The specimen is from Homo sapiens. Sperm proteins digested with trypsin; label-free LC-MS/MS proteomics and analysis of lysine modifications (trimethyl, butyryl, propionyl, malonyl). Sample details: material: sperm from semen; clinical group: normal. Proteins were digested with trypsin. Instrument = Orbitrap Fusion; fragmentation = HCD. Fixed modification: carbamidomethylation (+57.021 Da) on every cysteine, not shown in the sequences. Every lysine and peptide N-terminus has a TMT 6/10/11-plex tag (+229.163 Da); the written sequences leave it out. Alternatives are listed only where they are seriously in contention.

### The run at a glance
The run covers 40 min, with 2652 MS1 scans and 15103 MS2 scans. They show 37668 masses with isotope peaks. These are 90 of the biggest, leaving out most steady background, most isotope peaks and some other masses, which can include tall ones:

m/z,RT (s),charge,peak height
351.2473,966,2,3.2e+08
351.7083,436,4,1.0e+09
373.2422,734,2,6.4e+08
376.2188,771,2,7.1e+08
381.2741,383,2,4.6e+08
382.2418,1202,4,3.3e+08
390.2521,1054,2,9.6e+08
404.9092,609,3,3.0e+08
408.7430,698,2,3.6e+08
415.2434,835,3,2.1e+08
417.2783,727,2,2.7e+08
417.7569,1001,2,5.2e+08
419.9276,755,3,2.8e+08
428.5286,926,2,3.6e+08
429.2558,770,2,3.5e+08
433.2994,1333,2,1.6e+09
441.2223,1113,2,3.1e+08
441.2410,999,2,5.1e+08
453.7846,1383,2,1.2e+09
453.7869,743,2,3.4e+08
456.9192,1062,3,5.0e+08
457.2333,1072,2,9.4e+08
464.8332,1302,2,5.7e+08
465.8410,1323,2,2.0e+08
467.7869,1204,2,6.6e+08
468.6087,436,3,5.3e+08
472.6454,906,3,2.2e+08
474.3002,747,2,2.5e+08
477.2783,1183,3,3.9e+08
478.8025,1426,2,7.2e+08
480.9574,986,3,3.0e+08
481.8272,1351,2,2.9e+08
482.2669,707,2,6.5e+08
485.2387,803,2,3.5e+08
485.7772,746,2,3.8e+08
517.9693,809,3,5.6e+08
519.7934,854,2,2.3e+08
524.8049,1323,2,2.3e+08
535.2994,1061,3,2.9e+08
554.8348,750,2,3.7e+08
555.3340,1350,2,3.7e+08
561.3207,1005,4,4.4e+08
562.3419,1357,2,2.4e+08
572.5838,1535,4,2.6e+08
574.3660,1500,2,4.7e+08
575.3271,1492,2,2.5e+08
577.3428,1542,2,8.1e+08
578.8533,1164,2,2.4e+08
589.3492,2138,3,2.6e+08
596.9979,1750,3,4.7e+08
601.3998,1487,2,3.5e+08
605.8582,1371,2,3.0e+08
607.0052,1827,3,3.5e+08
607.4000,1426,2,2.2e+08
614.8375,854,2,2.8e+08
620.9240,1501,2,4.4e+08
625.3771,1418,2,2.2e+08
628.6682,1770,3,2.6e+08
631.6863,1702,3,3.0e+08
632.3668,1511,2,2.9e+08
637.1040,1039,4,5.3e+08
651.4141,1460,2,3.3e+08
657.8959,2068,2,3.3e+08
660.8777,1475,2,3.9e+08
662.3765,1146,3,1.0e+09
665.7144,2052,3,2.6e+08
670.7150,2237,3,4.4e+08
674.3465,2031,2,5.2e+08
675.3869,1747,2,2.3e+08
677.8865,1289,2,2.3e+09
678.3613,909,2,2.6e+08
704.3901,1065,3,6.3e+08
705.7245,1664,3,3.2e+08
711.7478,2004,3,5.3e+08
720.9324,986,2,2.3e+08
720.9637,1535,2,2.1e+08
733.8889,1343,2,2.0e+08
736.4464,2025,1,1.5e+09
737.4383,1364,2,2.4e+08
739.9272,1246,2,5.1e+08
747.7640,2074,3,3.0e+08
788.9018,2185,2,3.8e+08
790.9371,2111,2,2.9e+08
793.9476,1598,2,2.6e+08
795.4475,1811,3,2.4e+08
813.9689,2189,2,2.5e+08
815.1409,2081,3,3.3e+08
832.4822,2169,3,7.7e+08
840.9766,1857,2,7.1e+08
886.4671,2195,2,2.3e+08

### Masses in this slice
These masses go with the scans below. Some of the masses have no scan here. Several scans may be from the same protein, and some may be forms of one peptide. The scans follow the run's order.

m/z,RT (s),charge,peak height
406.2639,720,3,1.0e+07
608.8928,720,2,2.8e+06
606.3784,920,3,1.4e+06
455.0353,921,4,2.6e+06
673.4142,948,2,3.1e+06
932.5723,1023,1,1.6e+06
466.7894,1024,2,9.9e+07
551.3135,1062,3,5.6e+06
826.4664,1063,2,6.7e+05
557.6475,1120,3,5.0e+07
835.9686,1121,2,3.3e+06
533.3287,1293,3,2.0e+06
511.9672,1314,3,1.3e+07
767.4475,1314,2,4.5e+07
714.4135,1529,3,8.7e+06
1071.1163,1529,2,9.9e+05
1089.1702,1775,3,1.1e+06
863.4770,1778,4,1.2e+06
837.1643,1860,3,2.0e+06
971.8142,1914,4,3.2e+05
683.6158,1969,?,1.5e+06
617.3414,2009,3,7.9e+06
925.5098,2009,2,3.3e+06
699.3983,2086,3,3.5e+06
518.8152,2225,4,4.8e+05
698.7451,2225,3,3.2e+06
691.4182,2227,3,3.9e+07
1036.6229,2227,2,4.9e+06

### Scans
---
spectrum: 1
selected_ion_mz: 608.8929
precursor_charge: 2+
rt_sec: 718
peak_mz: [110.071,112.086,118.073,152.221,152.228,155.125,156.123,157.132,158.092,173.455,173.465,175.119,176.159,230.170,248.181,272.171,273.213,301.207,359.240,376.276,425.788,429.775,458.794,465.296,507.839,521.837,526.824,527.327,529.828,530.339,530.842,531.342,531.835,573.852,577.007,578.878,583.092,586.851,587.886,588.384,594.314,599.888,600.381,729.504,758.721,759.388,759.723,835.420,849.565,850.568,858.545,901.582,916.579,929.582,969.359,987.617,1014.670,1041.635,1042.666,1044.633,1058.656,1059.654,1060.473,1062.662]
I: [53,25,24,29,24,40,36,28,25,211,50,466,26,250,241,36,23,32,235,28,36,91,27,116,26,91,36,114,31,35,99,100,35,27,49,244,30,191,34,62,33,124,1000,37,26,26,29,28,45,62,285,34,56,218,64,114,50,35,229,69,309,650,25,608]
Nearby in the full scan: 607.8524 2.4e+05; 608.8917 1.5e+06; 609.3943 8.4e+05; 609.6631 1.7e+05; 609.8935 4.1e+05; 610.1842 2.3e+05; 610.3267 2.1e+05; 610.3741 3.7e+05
Interpreted peaks:
112.086: Imm-R-NH3
158.092: y1-NH3
175.119: y1
230.170: intact tag
273.213: a1
301.207: b1
359.240: y3
429.775: b4^2
458.794: y6^2
465.296: b5^2
521.837: b6^2
599.888: precursor-H2O^2
600.381: precursor-NH3^2
729.504: b3
858.545: b4
901.582: a5
916.579: y6
929.582: b5
1014.670: a6
1042.666: b6
Peptide: AKAEAIR
How sure: 0.60
From: Stomatin-like protein 2, mitochondrial (STOML2, Q9UJZ1), if the peptide is right

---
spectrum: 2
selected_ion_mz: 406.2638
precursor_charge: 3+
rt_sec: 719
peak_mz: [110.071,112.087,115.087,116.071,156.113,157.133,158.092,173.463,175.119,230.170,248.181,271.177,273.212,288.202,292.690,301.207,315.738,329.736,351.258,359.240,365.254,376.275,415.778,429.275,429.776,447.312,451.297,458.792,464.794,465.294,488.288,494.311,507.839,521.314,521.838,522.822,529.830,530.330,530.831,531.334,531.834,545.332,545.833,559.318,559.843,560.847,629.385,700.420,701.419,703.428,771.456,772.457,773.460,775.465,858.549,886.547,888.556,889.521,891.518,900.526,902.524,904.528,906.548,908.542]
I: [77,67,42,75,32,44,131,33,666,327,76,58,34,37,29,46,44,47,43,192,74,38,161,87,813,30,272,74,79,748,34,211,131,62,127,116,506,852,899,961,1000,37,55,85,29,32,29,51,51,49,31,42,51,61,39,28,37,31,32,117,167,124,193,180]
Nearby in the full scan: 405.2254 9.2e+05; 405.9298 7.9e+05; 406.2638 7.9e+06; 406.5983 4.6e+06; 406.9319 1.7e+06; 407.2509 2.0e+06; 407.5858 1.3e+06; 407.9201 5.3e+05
Interpreted peaks:
112.087: Imm-R-NH3
158.092: y1-NH3
175.119: y1
230.170: intact tag
271.177: y2-NH3
273.212: a1
288.202: y2
301.207: b1
329.736: b2^2
359.240: y3
365.254: b3^2
429.776: b4^2
458.792: y6^2
465.294: b5^2
521.838: b6^2
559.318: y5
629.385: int. KAEA
858.549: b4
Peptide: AKAEAIR
How sure: 0.99
From: Stomatin-like protein 2, mitochondrial (STOML2, Q9UJZ1)

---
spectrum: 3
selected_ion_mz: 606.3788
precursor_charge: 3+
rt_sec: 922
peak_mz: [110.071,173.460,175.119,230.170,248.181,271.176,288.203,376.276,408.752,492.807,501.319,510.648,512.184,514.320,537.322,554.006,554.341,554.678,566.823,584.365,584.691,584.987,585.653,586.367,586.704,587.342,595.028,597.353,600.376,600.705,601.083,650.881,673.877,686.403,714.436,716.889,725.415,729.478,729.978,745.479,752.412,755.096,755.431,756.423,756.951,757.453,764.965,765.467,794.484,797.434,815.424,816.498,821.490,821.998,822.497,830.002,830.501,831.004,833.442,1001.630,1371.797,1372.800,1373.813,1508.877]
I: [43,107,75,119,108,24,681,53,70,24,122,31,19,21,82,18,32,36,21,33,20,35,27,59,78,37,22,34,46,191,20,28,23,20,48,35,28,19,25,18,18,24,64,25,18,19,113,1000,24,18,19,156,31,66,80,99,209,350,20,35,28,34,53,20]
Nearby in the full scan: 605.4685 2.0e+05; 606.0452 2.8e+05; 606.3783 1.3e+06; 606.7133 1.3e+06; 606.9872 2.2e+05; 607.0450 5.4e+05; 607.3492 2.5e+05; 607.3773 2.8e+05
Interpreted peaks:
175.119: y1
230.170: intact tag
271.176: y2-NH3
288.203: y2
408.752: b3^2
492.807: y6-NH3^2
501.319: y6^2
600.376: precursor-H2O^3
600.705: precursor-NH3^3
714.436: int. DQIK
756.951: b7-NH3^2
757.453: b7-NH3^2 isotope
765.467: b7^2
816.498: b3
1001.630: y6
Peptide: KNDQIKDLR
How sure: 0.80
From: Leucine zipper transcription factor-like protein 1 (LZTFL1, Q9NQ48), if the peptide is right

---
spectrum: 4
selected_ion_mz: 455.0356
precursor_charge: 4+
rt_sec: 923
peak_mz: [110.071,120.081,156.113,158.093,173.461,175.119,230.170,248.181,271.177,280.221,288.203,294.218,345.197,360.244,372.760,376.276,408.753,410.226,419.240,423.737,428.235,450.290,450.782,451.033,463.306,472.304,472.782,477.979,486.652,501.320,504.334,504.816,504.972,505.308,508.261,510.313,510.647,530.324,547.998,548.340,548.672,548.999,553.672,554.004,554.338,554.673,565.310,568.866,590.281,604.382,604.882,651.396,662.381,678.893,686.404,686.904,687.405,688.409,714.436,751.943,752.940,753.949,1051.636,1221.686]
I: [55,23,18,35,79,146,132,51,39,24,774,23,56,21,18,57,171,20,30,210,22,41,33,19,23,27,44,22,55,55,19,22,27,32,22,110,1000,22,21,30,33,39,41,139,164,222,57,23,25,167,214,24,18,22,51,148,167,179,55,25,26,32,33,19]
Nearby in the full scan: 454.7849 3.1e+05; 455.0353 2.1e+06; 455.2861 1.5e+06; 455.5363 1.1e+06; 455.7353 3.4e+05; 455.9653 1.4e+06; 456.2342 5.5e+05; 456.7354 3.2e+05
Interpreted peaks:
158.093: y1-NH3
175.119: y1
230.170: intact tag
271.177: y2-NH3
288.203: y2
294.218: b1^2
408.753: b3^2
450.782: precursor-NH3^4
451.033: precursor-NH3^4 isotope
472.304: b6^3
472.782: b4^2
501.320: y6^2
510.647: b7^3
548.340: b8^3
548.672: b8^3 isotope
714.436: int. DQIK
Peptide: KNDQIKDLR
How sure: 0.99
From: Leucine zipper transcription factor-like protein 1 (LZTFL1, Q9NQ48)

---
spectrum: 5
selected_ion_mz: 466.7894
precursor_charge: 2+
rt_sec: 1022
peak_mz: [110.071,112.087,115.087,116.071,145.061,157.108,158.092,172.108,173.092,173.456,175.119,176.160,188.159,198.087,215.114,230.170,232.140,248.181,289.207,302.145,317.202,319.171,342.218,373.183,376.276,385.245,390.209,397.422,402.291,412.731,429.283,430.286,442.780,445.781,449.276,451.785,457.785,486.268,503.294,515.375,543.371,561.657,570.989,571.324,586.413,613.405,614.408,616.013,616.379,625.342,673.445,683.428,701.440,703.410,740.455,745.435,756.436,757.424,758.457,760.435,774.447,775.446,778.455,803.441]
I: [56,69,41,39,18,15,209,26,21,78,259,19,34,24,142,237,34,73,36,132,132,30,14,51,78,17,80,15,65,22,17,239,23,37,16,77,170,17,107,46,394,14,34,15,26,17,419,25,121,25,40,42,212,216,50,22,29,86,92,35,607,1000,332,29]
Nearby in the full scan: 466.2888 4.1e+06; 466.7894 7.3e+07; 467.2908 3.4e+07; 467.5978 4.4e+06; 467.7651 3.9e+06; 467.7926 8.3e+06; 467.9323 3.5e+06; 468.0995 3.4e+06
Interpreted peaks:
112.087: Imm-R-NH3
145.061: int. SG
157.108: y1-H2O
158.092: y1-NH3
175.119: y1
215.114: y2-NH3
230.170: intact tag
232.140: y2
289.207: a1
302.145: y3-NH3
317.202: b1
319.171: y3
373.183: y4-NH3
385.245: int. LLAS
390.209: y4
402.291: a2
430.286: b2
457.785: precursor-H2O^2
486.268: y5-NH3
503.294: y5
515.375: a3
543.371: b3
586.413: a4
614.408: b4
616.379: y6
673.445: a5
683.428: b5-H2O
701.440: b5
740.455: b6-H2O
758.457: b6
Peptide: SLLASGR
How sure: 0.99
From: Stomatin-like protein 2, mitochondrial (STOML2, Q9UJZ1) (or a close relative)

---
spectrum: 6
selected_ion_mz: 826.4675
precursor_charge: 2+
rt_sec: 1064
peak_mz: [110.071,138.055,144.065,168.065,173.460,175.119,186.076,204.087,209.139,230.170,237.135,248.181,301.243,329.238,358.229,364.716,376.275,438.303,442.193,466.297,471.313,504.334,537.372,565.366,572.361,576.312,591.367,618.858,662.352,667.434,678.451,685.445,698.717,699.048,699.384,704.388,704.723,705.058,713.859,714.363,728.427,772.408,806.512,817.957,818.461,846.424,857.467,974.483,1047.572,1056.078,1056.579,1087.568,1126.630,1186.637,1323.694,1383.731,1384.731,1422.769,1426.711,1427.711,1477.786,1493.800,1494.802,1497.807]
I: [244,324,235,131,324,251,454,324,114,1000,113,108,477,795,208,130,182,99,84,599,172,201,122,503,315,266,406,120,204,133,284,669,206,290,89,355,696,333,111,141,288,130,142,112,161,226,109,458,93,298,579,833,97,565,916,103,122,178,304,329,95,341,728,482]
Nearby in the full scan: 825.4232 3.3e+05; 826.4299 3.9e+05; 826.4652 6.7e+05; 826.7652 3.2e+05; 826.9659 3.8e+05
Interpreted peaks:
110.071: Imm-H
175.119: y1
230.170: intact tag
301.243: a1
329.238: b1
438.303: a2
466.297: b2
537.372: a3
565.366: b3
576.312: b8^2
662.352: y12^2
678.451: b4
806.512: b5
817.957: precursor-NH3^2
818.461: precursor-NH3^2 isotope
846.424: y8
974.483: y9
1087.568: y10
1186.637: y11
1323.694: y12
Peptide: VHVIQCQGLAAAR
How sure: 0.99
From: Synaptotagmin-like protein 1 (SYTL1, Q8IYJ3)

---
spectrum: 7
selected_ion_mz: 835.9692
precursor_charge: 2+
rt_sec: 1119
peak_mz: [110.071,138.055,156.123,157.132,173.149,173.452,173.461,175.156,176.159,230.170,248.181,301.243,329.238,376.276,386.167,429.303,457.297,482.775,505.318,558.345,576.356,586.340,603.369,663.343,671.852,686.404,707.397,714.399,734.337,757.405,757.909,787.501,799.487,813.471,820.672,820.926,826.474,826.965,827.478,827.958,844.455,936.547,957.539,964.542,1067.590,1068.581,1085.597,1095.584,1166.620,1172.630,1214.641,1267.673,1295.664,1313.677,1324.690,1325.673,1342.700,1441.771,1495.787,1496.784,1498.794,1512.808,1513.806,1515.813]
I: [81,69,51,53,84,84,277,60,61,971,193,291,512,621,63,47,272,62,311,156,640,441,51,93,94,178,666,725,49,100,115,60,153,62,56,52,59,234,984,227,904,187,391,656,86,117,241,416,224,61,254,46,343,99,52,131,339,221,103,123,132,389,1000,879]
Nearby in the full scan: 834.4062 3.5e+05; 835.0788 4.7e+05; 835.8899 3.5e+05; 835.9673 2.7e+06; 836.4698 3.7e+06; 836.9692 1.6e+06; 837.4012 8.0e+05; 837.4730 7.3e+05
Interpreted peaks:
110.071: Imm-H
230.170: intact tag
301.243: a1
329.238: b1
376.276: y1
386.167: int. QEQ
429.303: a2
457.297: b2
482.775: b6^2
505.318: y2
558.345: a3
576.356: y3
586.340: b3
663.343: y9-NH3^2
671.852: y9^2
686.404: a4
707.397: y4
714.399: b4
799.487: a5
826.965: precursor-H2O^2
827.478: b5
844.455: y5
936.547: a6
957.539: y6
964.542: b6
1067.590: y7-H2O
1068.581: y7-NH3
1085.597: y7
1095.584: b7
1166.620: b8
1214.641: y8
1267.673: a9
1295.664: b9
1324.690: y9-H2O
1325.673: y9-NH3
1342.700: y9
Peptide: VQEQLHMAEK
How sure: 0.99
From: Leucine zipper transcription factor-like protein 1 (LZTFL1, Q9NQ48)

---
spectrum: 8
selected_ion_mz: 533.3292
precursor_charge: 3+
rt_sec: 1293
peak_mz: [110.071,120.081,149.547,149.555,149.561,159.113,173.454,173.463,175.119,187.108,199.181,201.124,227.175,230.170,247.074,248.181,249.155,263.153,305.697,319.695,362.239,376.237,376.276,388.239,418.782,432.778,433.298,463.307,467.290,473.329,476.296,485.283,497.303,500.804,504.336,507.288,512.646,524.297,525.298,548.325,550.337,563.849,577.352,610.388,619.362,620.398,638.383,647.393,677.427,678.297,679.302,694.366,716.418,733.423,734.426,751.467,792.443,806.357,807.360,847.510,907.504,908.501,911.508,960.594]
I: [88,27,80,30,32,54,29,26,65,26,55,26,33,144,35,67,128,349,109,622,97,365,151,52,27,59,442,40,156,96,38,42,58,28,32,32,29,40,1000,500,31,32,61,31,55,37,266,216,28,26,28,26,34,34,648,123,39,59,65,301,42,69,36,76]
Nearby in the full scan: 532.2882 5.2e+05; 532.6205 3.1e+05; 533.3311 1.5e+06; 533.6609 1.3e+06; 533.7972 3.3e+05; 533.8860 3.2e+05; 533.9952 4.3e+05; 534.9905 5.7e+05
Interpreted peaks:
110.071: Imm-H
159.113: int. SV-CO
187.108: int. SV
199.181: int. IL-CO
201.124: int. IS
227.175: int. IL
230.170: intact tag
263.153: b3^2
319.695: b4^2
376.237: b5^2
376.276: y1
388.239: b2
432.778: b6^2
433.298: y2
467.290: b7-H2O^2
476.296: b7^2
497.303: a3
507.288: b3-H2O
525.298: b3
548.325: y3
610.388: a4
638.383: b4
647.393: y4
716.418: y5-H2O
734.426: y5
751.467: b5
847.510: y6
960.594: y7
Peptide: ASHILISVDGK
How sure: 0.99
From: STE20-related kinase adapter protein alpha (STRADA, Q7RTN6)

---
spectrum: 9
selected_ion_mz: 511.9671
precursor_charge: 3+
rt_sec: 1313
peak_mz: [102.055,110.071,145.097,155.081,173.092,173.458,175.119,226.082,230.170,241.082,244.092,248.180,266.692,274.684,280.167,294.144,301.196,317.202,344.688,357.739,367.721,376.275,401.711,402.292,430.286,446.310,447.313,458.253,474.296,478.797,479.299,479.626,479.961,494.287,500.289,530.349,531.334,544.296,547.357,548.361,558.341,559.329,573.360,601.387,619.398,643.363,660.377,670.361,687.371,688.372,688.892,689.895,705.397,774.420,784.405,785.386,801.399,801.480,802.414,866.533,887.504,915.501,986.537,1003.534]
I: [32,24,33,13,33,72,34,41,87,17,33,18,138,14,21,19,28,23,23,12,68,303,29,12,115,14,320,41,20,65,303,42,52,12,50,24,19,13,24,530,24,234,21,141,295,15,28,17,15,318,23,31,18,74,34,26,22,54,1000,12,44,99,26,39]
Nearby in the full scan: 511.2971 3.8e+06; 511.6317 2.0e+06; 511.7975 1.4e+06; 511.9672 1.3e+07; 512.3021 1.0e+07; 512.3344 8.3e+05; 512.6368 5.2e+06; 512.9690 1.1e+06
Interpreted peaks:
102.055: Imm-E
145.097: int. AT-CO
155.081: int. AT-H2O
173.092: int. AT
226.082: int. EN-H2O
230.170: intact tag
244.092: int. EN
274.684: y3^2
301.196: y4-H2O^2
317.202: b1
357.739: y5-H2O^2
376.275: y1
402.292: a2
430.286: b2
447.313: y2
530.349: y3-H2O
531.334: a3
544.296: y8-NH3^2
548.361: y3
559.329: b3
601.387: y4-H2O
619.398: y4
660.377: a4
670.361: b4-H2O
688.372: b4
774.420: a5
784.405: b5-H2O
785.386: b5-NH3
802.414: b5
887.504: a6
915.501: b6
986.537: b7
Peptide: SLEENLATAK
How sure: 0.99
From: Leucine zipper transcription factor-like protein 1 (LZTFL1, Q9NQ48)

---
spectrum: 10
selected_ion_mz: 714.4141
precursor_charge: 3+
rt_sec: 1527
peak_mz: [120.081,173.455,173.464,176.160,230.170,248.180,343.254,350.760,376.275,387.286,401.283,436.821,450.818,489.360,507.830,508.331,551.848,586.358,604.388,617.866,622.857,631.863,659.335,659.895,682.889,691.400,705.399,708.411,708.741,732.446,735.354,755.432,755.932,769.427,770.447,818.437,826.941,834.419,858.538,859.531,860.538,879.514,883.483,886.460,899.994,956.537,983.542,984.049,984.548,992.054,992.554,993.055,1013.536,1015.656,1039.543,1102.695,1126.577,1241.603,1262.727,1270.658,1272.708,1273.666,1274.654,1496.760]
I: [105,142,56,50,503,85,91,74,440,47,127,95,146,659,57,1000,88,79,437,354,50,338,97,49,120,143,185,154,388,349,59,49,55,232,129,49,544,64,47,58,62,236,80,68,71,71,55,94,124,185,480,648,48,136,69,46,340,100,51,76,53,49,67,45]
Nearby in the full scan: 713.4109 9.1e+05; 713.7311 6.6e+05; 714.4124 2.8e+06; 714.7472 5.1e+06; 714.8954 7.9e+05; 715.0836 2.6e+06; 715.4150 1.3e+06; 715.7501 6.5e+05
Interpreted peaks:
120.081: Imm-F
230.170: intact tag
343.254: b1
350.760: b2^2
376.275: y1
401.283: b3^2
450.818: b4^2
489.360: y2
508.331: b5^2
551.848: b6^2
604.388: y3
622.857: b7-H2O^2
631.863: b7^2
705.399: b8^2
708.411: precursor-H2O^3
708.741: precursor-NH3^3
732.446: y4
769.427: b9^2
826.941: b10^2
879.514: y5
883.483: b11^2
899.994: y11^2
1015.656: b5
1039.543: y6
1102.695: b6
1126.577: y7
1241.603: y8
1262.727: b7
Peptide: LKTVDSCFQDLK
How sure: 0.99
From: Leucine zipper transcription factor-like protein 1 (LZTFL1, Q9NQ48)

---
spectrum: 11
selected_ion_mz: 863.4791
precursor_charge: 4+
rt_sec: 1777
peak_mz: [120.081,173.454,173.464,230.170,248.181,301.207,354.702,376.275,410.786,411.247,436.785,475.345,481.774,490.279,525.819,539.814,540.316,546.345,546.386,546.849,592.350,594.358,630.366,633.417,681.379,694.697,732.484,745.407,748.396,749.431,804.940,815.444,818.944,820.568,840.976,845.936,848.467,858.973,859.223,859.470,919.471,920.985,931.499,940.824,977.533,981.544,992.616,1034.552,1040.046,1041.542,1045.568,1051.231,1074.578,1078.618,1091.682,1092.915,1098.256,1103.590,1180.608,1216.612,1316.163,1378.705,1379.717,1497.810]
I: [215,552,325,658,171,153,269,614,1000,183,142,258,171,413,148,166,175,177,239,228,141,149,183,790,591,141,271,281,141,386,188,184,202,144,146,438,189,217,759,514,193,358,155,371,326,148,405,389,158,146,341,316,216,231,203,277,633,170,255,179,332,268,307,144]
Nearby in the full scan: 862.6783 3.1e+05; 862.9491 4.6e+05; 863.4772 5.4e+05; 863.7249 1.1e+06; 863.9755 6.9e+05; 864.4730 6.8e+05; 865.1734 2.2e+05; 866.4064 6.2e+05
Interpreted peaks:
120.081: Imm-F
230.170: intact tag
301.207: b1
376.275: y1
410.786: y3^2
546.345: y6^2
546.849: y6^2 isotope
630.366: b4
681.379: b8^2
745.407: b9^2
818.944: b10^2
820.568: y3
858.973: precursor-H2O^4
859.223: precursor-NH3^4
859.470: precursor-NH3^4 isotope
920.985: b12^2
977.533: b13^2
981.544: y13^2
992.616: y5
1034.552: b14^2
1045.568: y14^2
1091.682: y6
1180.608: b16^2
1316.163: b19^2
Peptide: ATVECVKDQFGFINYEVGDSKK
How sure: 0.90
From: Cold shock domain-containing protein E1 (CSDE1, O75534)

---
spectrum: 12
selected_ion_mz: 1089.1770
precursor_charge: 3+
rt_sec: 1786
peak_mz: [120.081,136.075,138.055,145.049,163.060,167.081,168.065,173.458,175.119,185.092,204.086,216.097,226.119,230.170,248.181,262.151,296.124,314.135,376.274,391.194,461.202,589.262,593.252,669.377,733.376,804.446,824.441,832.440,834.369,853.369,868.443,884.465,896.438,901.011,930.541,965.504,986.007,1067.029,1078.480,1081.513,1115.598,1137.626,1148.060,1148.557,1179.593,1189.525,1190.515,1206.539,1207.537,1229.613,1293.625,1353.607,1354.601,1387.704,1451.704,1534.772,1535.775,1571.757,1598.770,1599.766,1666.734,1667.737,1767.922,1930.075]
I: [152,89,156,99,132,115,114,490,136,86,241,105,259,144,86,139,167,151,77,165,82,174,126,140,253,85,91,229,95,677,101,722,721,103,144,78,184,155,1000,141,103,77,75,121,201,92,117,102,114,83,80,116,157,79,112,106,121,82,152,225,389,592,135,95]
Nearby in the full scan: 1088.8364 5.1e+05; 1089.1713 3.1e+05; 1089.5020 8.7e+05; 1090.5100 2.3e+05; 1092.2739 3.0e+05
Interpreted peaks:
120.081: Imm-F
136.075: Imm-Y
175.119: y1
230.170: intact tag
262.151: y2
296.124: int. PSE-H2O
314.135: int. PSE
391.194: y3
461.202: int. FPSE
589.262: int. PSEFQ
593.252: y5
669.377: b5-CH4SO
733.376: b5
832.440: b6-CH4SO
853.369: y7
868.443: a6
896.438: b6
1078.480: y9
1115.598: b9-CH4SO
1179.593: b9
1206.539: y10
1207.537: y10 isotope
1293.625: b10
1353.607: y11
1354.601: y11 isotope
1387.704: b12-CH4SO
1451.704: b12
1534.772: b13-CH4SO
1535.775: b13-CH4SO isotope
1598.770: b13
1599.766: b13 isotope
1666.734: y14
1667.737: y14 isotope
Peptide: LGGM[Oxidation]EYPSVNTGFPSEFQPQPYSDESR via the M+1 peak
How sure: 0.99
From: Radial spoke head protein 6 homolog A (RSPH6A, Q9H0K4)

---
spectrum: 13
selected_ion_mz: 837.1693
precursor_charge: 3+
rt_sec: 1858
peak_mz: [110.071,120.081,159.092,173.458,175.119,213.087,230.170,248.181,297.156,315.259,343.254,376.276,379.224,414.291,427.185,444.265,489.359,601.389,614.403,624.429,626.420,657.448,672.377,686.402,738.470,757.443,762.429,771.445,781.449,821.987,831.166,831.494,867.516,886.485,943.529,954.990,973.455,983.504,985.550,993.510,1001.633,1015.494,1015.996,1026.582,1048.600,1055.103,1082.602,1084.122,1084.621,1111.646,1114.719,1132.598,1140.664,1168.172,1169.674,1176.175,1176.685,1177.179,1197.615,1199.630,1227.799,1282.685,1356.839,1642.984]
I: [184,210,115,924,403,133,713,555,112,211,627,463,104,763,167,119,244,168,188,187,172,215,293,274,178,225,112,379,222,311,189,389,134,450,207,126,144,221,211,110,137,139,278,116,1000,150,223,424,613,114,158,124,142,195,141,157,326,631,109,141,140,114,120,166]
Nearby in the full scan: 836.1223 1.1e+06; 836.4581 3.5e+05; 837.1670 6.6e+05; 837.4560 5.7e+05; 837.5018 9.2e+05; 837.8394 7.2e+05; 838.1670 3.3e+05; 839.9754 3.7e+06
Interpreted peaks:
175.119: y1
230.170: intact tag
315.259: a1
343.254: b1
414.291: b2
614.403: y8^2
624.429: b4
738.470: b5
821.987: y13^2
831.166: precursor-H2O^3
831.494: precursor-NH3^3
867.516: b6
943.529: y15^2
1001.633: y6
1048.600: y17^2
1055.103: b16^2
1082.602: b9
1084.122: y18^2
1084.621: y18^2 isotope
1111.646: b17^2
1114.719: y7
1227.799: y8
1282.685: b11
1356.839: y9
1642.984: y13
Peptide: LAPLNEGGTAELLNKEILR
How sure: 0.90
From: Leucine zipper transcription factor-like protein 1 (LZTFL1, Q9NQ48)

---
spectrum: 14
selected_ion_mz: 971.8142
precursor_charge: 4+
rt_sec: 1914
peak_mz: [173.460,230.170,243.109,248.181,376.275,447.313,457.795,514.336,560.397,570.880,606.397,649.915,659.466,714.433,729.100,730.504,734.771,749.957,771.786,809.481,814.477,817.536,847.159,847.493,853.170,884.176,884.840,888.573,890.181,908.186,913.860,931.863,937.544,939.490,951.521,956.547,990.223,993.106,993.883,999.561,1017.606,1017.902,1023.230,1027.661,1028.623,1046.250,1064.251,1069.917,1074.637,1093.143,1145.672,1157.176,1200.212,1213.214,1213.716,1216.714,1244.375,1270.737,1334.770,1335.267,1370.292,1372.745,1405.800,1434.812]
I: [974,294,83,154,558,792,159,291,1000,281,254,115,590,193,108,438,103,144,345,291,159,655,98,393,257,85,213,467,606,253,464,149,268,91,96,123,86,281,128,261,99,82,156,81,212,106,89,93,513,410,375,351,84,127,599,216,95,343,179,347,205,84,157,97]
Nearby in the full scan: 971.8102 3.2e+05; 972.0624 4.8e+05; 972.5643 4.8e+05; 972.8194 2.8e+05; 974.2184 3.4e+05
Interpreted peaks:
230.170: intact tag
243.109: int. NQ
376.275: y1
447.313: y2
457.795: b4^2
514.336: b5^2
560.397: y3
570.880: b6^2
606.397: b7^2
649.915: b8^2
659.466: y4
714.433: b9^2
729.100: b14^3
730.504: y5
749.957: b10^2
771.786: b15^3
809.481: b16^3
814.477: b11^2
817.536: y6
847.493: b17^3
888.573: y7
890.181: b18^3
913.860: b19^3
937.544: b20^3
956.547: b21^3
993.106: b12^2
999.561: b22^3
1017.606: y8
1023.230: b23^3
1027.661: b5
1028.623: b13^2
1074.637: y9
1093.143: b14^2
1145.672: y10
1157.176: b15^2
1213.716: b16^2
1216.714: y11
1270.737: b17^2
1334.770: b18^2
1335.267: b18^2 isotope
1370.292: b19^2
1372.745: y23^2
1405.800: b20^2
Peptide: KQAQILASEAEKAEQINQAAGEASAVLAK
How sure: 0.99
From: Stomatin-like protein 2, mitochondrial (STOML2, Q9UJZ1)

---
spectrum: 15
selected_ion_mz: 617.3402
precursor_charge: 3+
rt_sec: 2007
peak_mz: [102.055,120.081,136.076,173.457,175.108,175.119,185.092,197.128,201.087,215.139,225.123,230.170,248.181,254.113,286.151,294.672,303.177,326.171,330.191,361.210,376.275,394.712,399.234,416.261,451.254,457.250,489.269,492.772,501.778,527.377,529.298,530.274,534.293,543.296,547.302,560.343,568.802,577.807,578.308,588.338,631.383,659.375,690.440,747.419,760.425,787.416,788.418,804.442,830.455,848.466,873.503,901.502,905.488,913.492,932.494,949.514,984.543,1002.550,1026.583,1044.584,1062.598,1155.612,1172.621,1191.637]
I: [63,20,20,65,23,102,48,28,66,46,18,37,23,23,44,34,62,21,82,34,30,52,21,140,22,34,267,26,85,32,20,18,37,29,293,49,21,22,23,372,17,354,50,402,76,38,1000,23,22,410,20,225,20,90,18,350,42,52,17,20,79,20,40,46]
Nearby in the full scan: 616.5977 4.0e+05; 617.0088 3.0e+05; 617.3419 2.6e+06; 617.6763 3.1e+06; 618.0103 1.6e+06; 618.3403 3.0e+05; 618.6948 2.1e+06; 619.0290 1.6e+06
Interpreted peaks:
102.055: Imm-E
175.119: y1
197.128: int. LT-H2O
201.087: int. AE
215.139: int. LT
230.170: intact tag
286.151: y2-NH3
303.177: y2
361.210: b1
399.234: y3-NH3
416.261: y3
489.269: b2
530.274: y4-NH3
547.302: y4
560.343: a3
588.338: b3
631.383: a4
659.375: b4
747.419: y6
760.425: a5
788.418: b5
830.455: y7-H2O
848.466: y7
873.503: a6
901.502: b6
932.494: y8-NH3
949.514: y8
984.543: b7-H2O
1002.550: b7
1044.584: y9-H2O
1062.598: y9
1172.621: b9-H2O
1191.637: y10
Peptide: MQVAELTTSLMLQR
How sure: 0.99
From: Radial spoke head protein 6 homolog A (RSPH6A, Q9H0K4)

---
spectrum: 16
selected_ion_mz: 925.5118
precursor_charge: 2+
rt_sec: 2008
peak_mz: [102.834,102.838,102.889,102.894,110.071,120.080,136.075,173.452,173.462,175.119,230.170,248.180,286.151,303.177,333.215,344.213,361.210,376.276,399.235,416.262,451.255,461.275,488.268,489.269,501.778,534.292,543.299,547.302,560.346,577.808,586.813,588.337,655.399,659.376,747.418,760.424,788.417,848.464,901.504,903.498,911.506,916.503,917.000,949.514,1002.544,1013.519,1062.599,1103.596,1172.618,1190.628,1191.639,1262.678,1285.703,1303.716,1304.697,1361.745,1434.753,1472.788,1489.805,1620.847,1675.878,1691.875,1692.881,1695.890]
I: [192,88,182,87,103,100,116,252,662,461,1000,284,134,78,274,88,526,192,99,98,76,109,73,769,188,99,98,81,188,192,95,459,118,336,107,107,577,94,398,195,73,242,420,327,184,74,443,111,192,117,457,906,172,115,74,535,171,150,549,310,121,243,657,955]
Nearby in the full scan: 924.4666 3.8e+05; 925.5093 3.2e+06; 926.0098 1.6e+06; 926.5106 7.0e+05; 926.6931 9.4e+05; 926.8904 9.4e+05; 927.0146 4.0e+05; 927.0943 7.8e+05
Same neutral mass as scan 15, in a different charge state and at about the same time. Recurring here: scan 15's y2, y3, y4, y6, y7, y8, y9 and y10.
Interpreted peaks:
175.119: y1
230.170: intact tag
286.151: y2-NH3
303.177: y2
333.215: a1
361.210: b1
399.235: y3-NH3
416.262: y3
461.275: a2
489.269: b2
547.302: y4
560.346: a3
588.337: b3
659.376: b4
747.418: y6
760.424: a5
788.417: b5
848.464: y7
901.504: b6
916.503: precursor-H2O^2
917.000: precursor-NH3^2
949.514: y8
1002.544: b7
1062.599: y9
1103.596: b8
1172.618: b9-H2O
1190.628: b9
1191.639: y10
1262.678: y11
1285.703: b10-H2O
1303.716: b10
1361.745: y12
1434.753: b11
1472.788: y13-NH3
1489.805: y13
Peptide: MQVAELTTSLMLQR
How sure: 0.99
From: Radial spoke head protein 6 homolog A (RSPH6A, Q9H0K4)

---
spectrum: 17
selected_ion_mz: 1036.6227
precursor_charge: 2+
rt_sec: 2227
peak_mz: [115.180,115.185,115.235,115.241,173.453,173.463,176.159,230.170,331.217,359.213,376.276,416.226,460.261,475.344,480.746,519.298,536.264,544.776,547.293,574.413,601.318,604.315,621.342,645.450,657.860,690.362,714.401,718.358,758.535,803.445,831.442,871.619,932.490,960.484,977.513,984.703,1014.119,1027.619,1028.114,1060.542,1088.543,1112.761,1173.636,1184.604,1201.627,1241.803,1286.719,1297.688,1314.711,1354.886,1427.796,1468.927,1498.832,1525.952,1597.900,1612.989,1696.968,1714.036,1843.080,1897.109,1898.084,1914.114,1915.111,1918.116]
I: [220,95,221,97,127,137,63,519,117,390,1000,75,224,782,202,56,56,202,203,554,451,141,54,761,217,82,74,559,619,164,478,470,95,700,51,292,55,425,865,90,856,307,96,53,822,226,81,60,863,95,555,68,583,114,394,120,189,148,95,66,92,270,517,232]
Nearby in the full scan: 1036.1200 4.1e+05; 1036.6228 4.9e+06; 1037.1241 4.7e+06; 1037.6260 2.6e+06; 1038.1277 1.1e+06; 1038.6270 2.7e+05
Interpreted peaks:
230.170: intact tag
331.217: a1
359.213: b1
376.276: y1
460.261: b2
475.344: y2
519.298: a3
547.293: b3
574.413: y3
604.315: b4
645.450: y4
690.362: a5
718.358: b5
758.535: y5
803.445: a6
831.442: b6
871.619: y6
932.490: a7
960.484: b7
984.703: y7
1027.619: precursor-H2O^2
1028.114: precursor-NH3^2
1060.542: a8
1088.543: b8
1112.761: y8
1173.636: a9
1184.604: b9-NH3
1201.627: b9
1241.803: y9
1286.719: a10
1297.688: b10-NH3
1314.711: b10
1354.886: y10
1427.796: b11
1468.927: y11
1498.832: b12
1525.952: y12
1597.900: b13
1612.989: y13
1696.968: b14
1714.036: y14
Peptide: ETSGNLEQLLLAVVK
How sure: 0.99
From: Annexin A5 (ANXA5, P08758)

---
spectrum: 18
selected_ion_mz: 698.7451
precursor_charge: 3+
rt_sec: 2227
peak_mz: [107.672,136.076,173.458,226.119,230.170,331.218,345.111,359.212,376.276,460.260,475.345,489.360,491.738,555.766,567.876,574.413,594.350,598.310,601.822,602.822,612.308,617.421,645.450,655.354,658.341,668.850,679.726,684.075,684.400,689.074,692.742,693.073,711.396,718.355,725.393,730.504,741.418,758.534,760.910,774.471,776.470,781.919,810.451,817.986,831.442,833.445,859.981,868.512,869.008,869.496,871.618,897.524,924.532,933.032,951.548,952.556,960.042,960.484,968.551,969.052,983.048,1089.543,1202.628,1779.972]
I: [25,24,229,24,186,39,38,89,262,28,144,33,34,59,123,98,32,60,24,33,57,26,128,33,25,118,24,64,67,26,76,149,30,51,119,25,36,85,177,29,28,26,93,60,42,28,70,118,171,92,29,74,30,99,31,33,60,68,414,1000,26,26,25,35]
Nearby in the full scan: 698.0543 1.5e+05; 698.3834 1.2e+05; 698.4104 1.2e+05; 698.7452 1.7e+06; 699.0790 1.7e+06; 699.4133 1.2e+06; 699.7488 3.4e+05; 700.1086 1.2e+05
Interpreted peaks: no assignments
Peptide: unidentified

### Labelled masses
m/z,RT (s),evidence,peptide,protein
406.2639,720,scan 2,AKAEAIR,STOML2
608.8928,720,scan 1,AKAEAIR (uncertain),"STOML2, if the peptide is right"
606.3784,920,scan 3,KNDQIKDLR (uncertain),"LZTFL1, if the peptide is right"
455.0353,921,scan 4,KNDQIKDLR,LZTFL1
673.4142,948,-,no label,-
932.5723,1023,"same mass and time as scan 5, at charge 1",SLLASGR,STOML2 (or a close relative)
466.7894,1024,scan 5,SLLASGR,STOML2 (or a close relative)
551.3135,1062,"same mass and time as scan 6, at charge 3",VHVIQCQGLAAAR,SYTL1
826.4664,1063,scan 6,VHVIQCQGLAAAR,SYTL1
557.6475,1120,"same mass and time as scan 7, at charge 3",VQEQLHMAEK,LZTFL1
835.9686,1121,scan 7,VQEQLHMAEK,LZTFL1
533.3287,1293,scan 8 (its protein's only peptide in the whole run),ASHILISVDGK,STRADA (rests on one peptide)
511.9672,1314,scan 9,SLEENLATAK,LZTFL1
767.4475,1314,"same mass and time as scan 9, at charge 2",SLEENLATAK,LZTFL1
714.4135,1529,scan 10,LKTVDSCFQDLK,LZTFL1
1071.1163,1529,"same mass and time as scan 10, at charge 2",LKTVDSCFQDLK,LZTFL1
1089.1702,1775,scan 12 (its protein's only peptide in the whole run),LGGM[Oxidation]EYPSVNTGFPSEFQPQPYSDESR via the M+1 peak,RSPH6A (rests on one peptide)
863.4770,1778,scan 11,ATVECVKDQFGFINYEVGDSKK,CSDE1
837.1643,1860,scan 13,LAPLNEGGTAELLNKEILR,LZTFL1
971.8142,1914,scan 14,KQAQILASEAEKAEQINQAAGEASAVLAK,STOML2
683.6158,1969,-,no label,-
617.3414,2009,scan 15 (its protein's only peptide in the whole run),MQVAELTTSLMLQR,RSPH6A (rests on one peptide)
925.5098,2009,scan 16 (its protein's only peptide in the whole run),MQVAELTTSLMLQR,RSPH6A (rests on one peptide)
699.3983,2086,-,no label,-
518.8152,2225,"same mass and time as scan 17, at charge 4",ETSGNLEQLLLAVVK,ANXA5
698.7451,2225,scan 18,no label,-
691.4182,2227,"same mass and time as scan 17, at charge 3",ETSGNLEQLLLAVVK,ANXA5
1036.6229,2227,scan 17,ETSGNLEQLLLAVVK,ANXA5

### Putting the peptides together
- Scans 2, 5 and 14: 3 peptides of Stomatin-like protein 2, mitochondrial (STOML2, Q9UJZ1). These scans cover residues 17-23, 222-250 and 253-259 of its 356 residues. 1 of the peptides could also come from a close relative. Scan 1 may belong here too.
- Scans 4, 7, 9, 10 and 13: 5 peptides of Leucine zipper transcription factor-like protein 1 (LZTFL1, Q9NQ48). These scans cover residues 29-40, 138-156, 235-244, 250-259 and 281-289 of its 299 residues. Scan 3 may belong here too.
- Scans 12, 15 and 16: 2 peptides of Radial spoke head protein 6 homolog A (RSPH6A, Q9H0K4). These scans cover residues 82-122 of its 717 residues.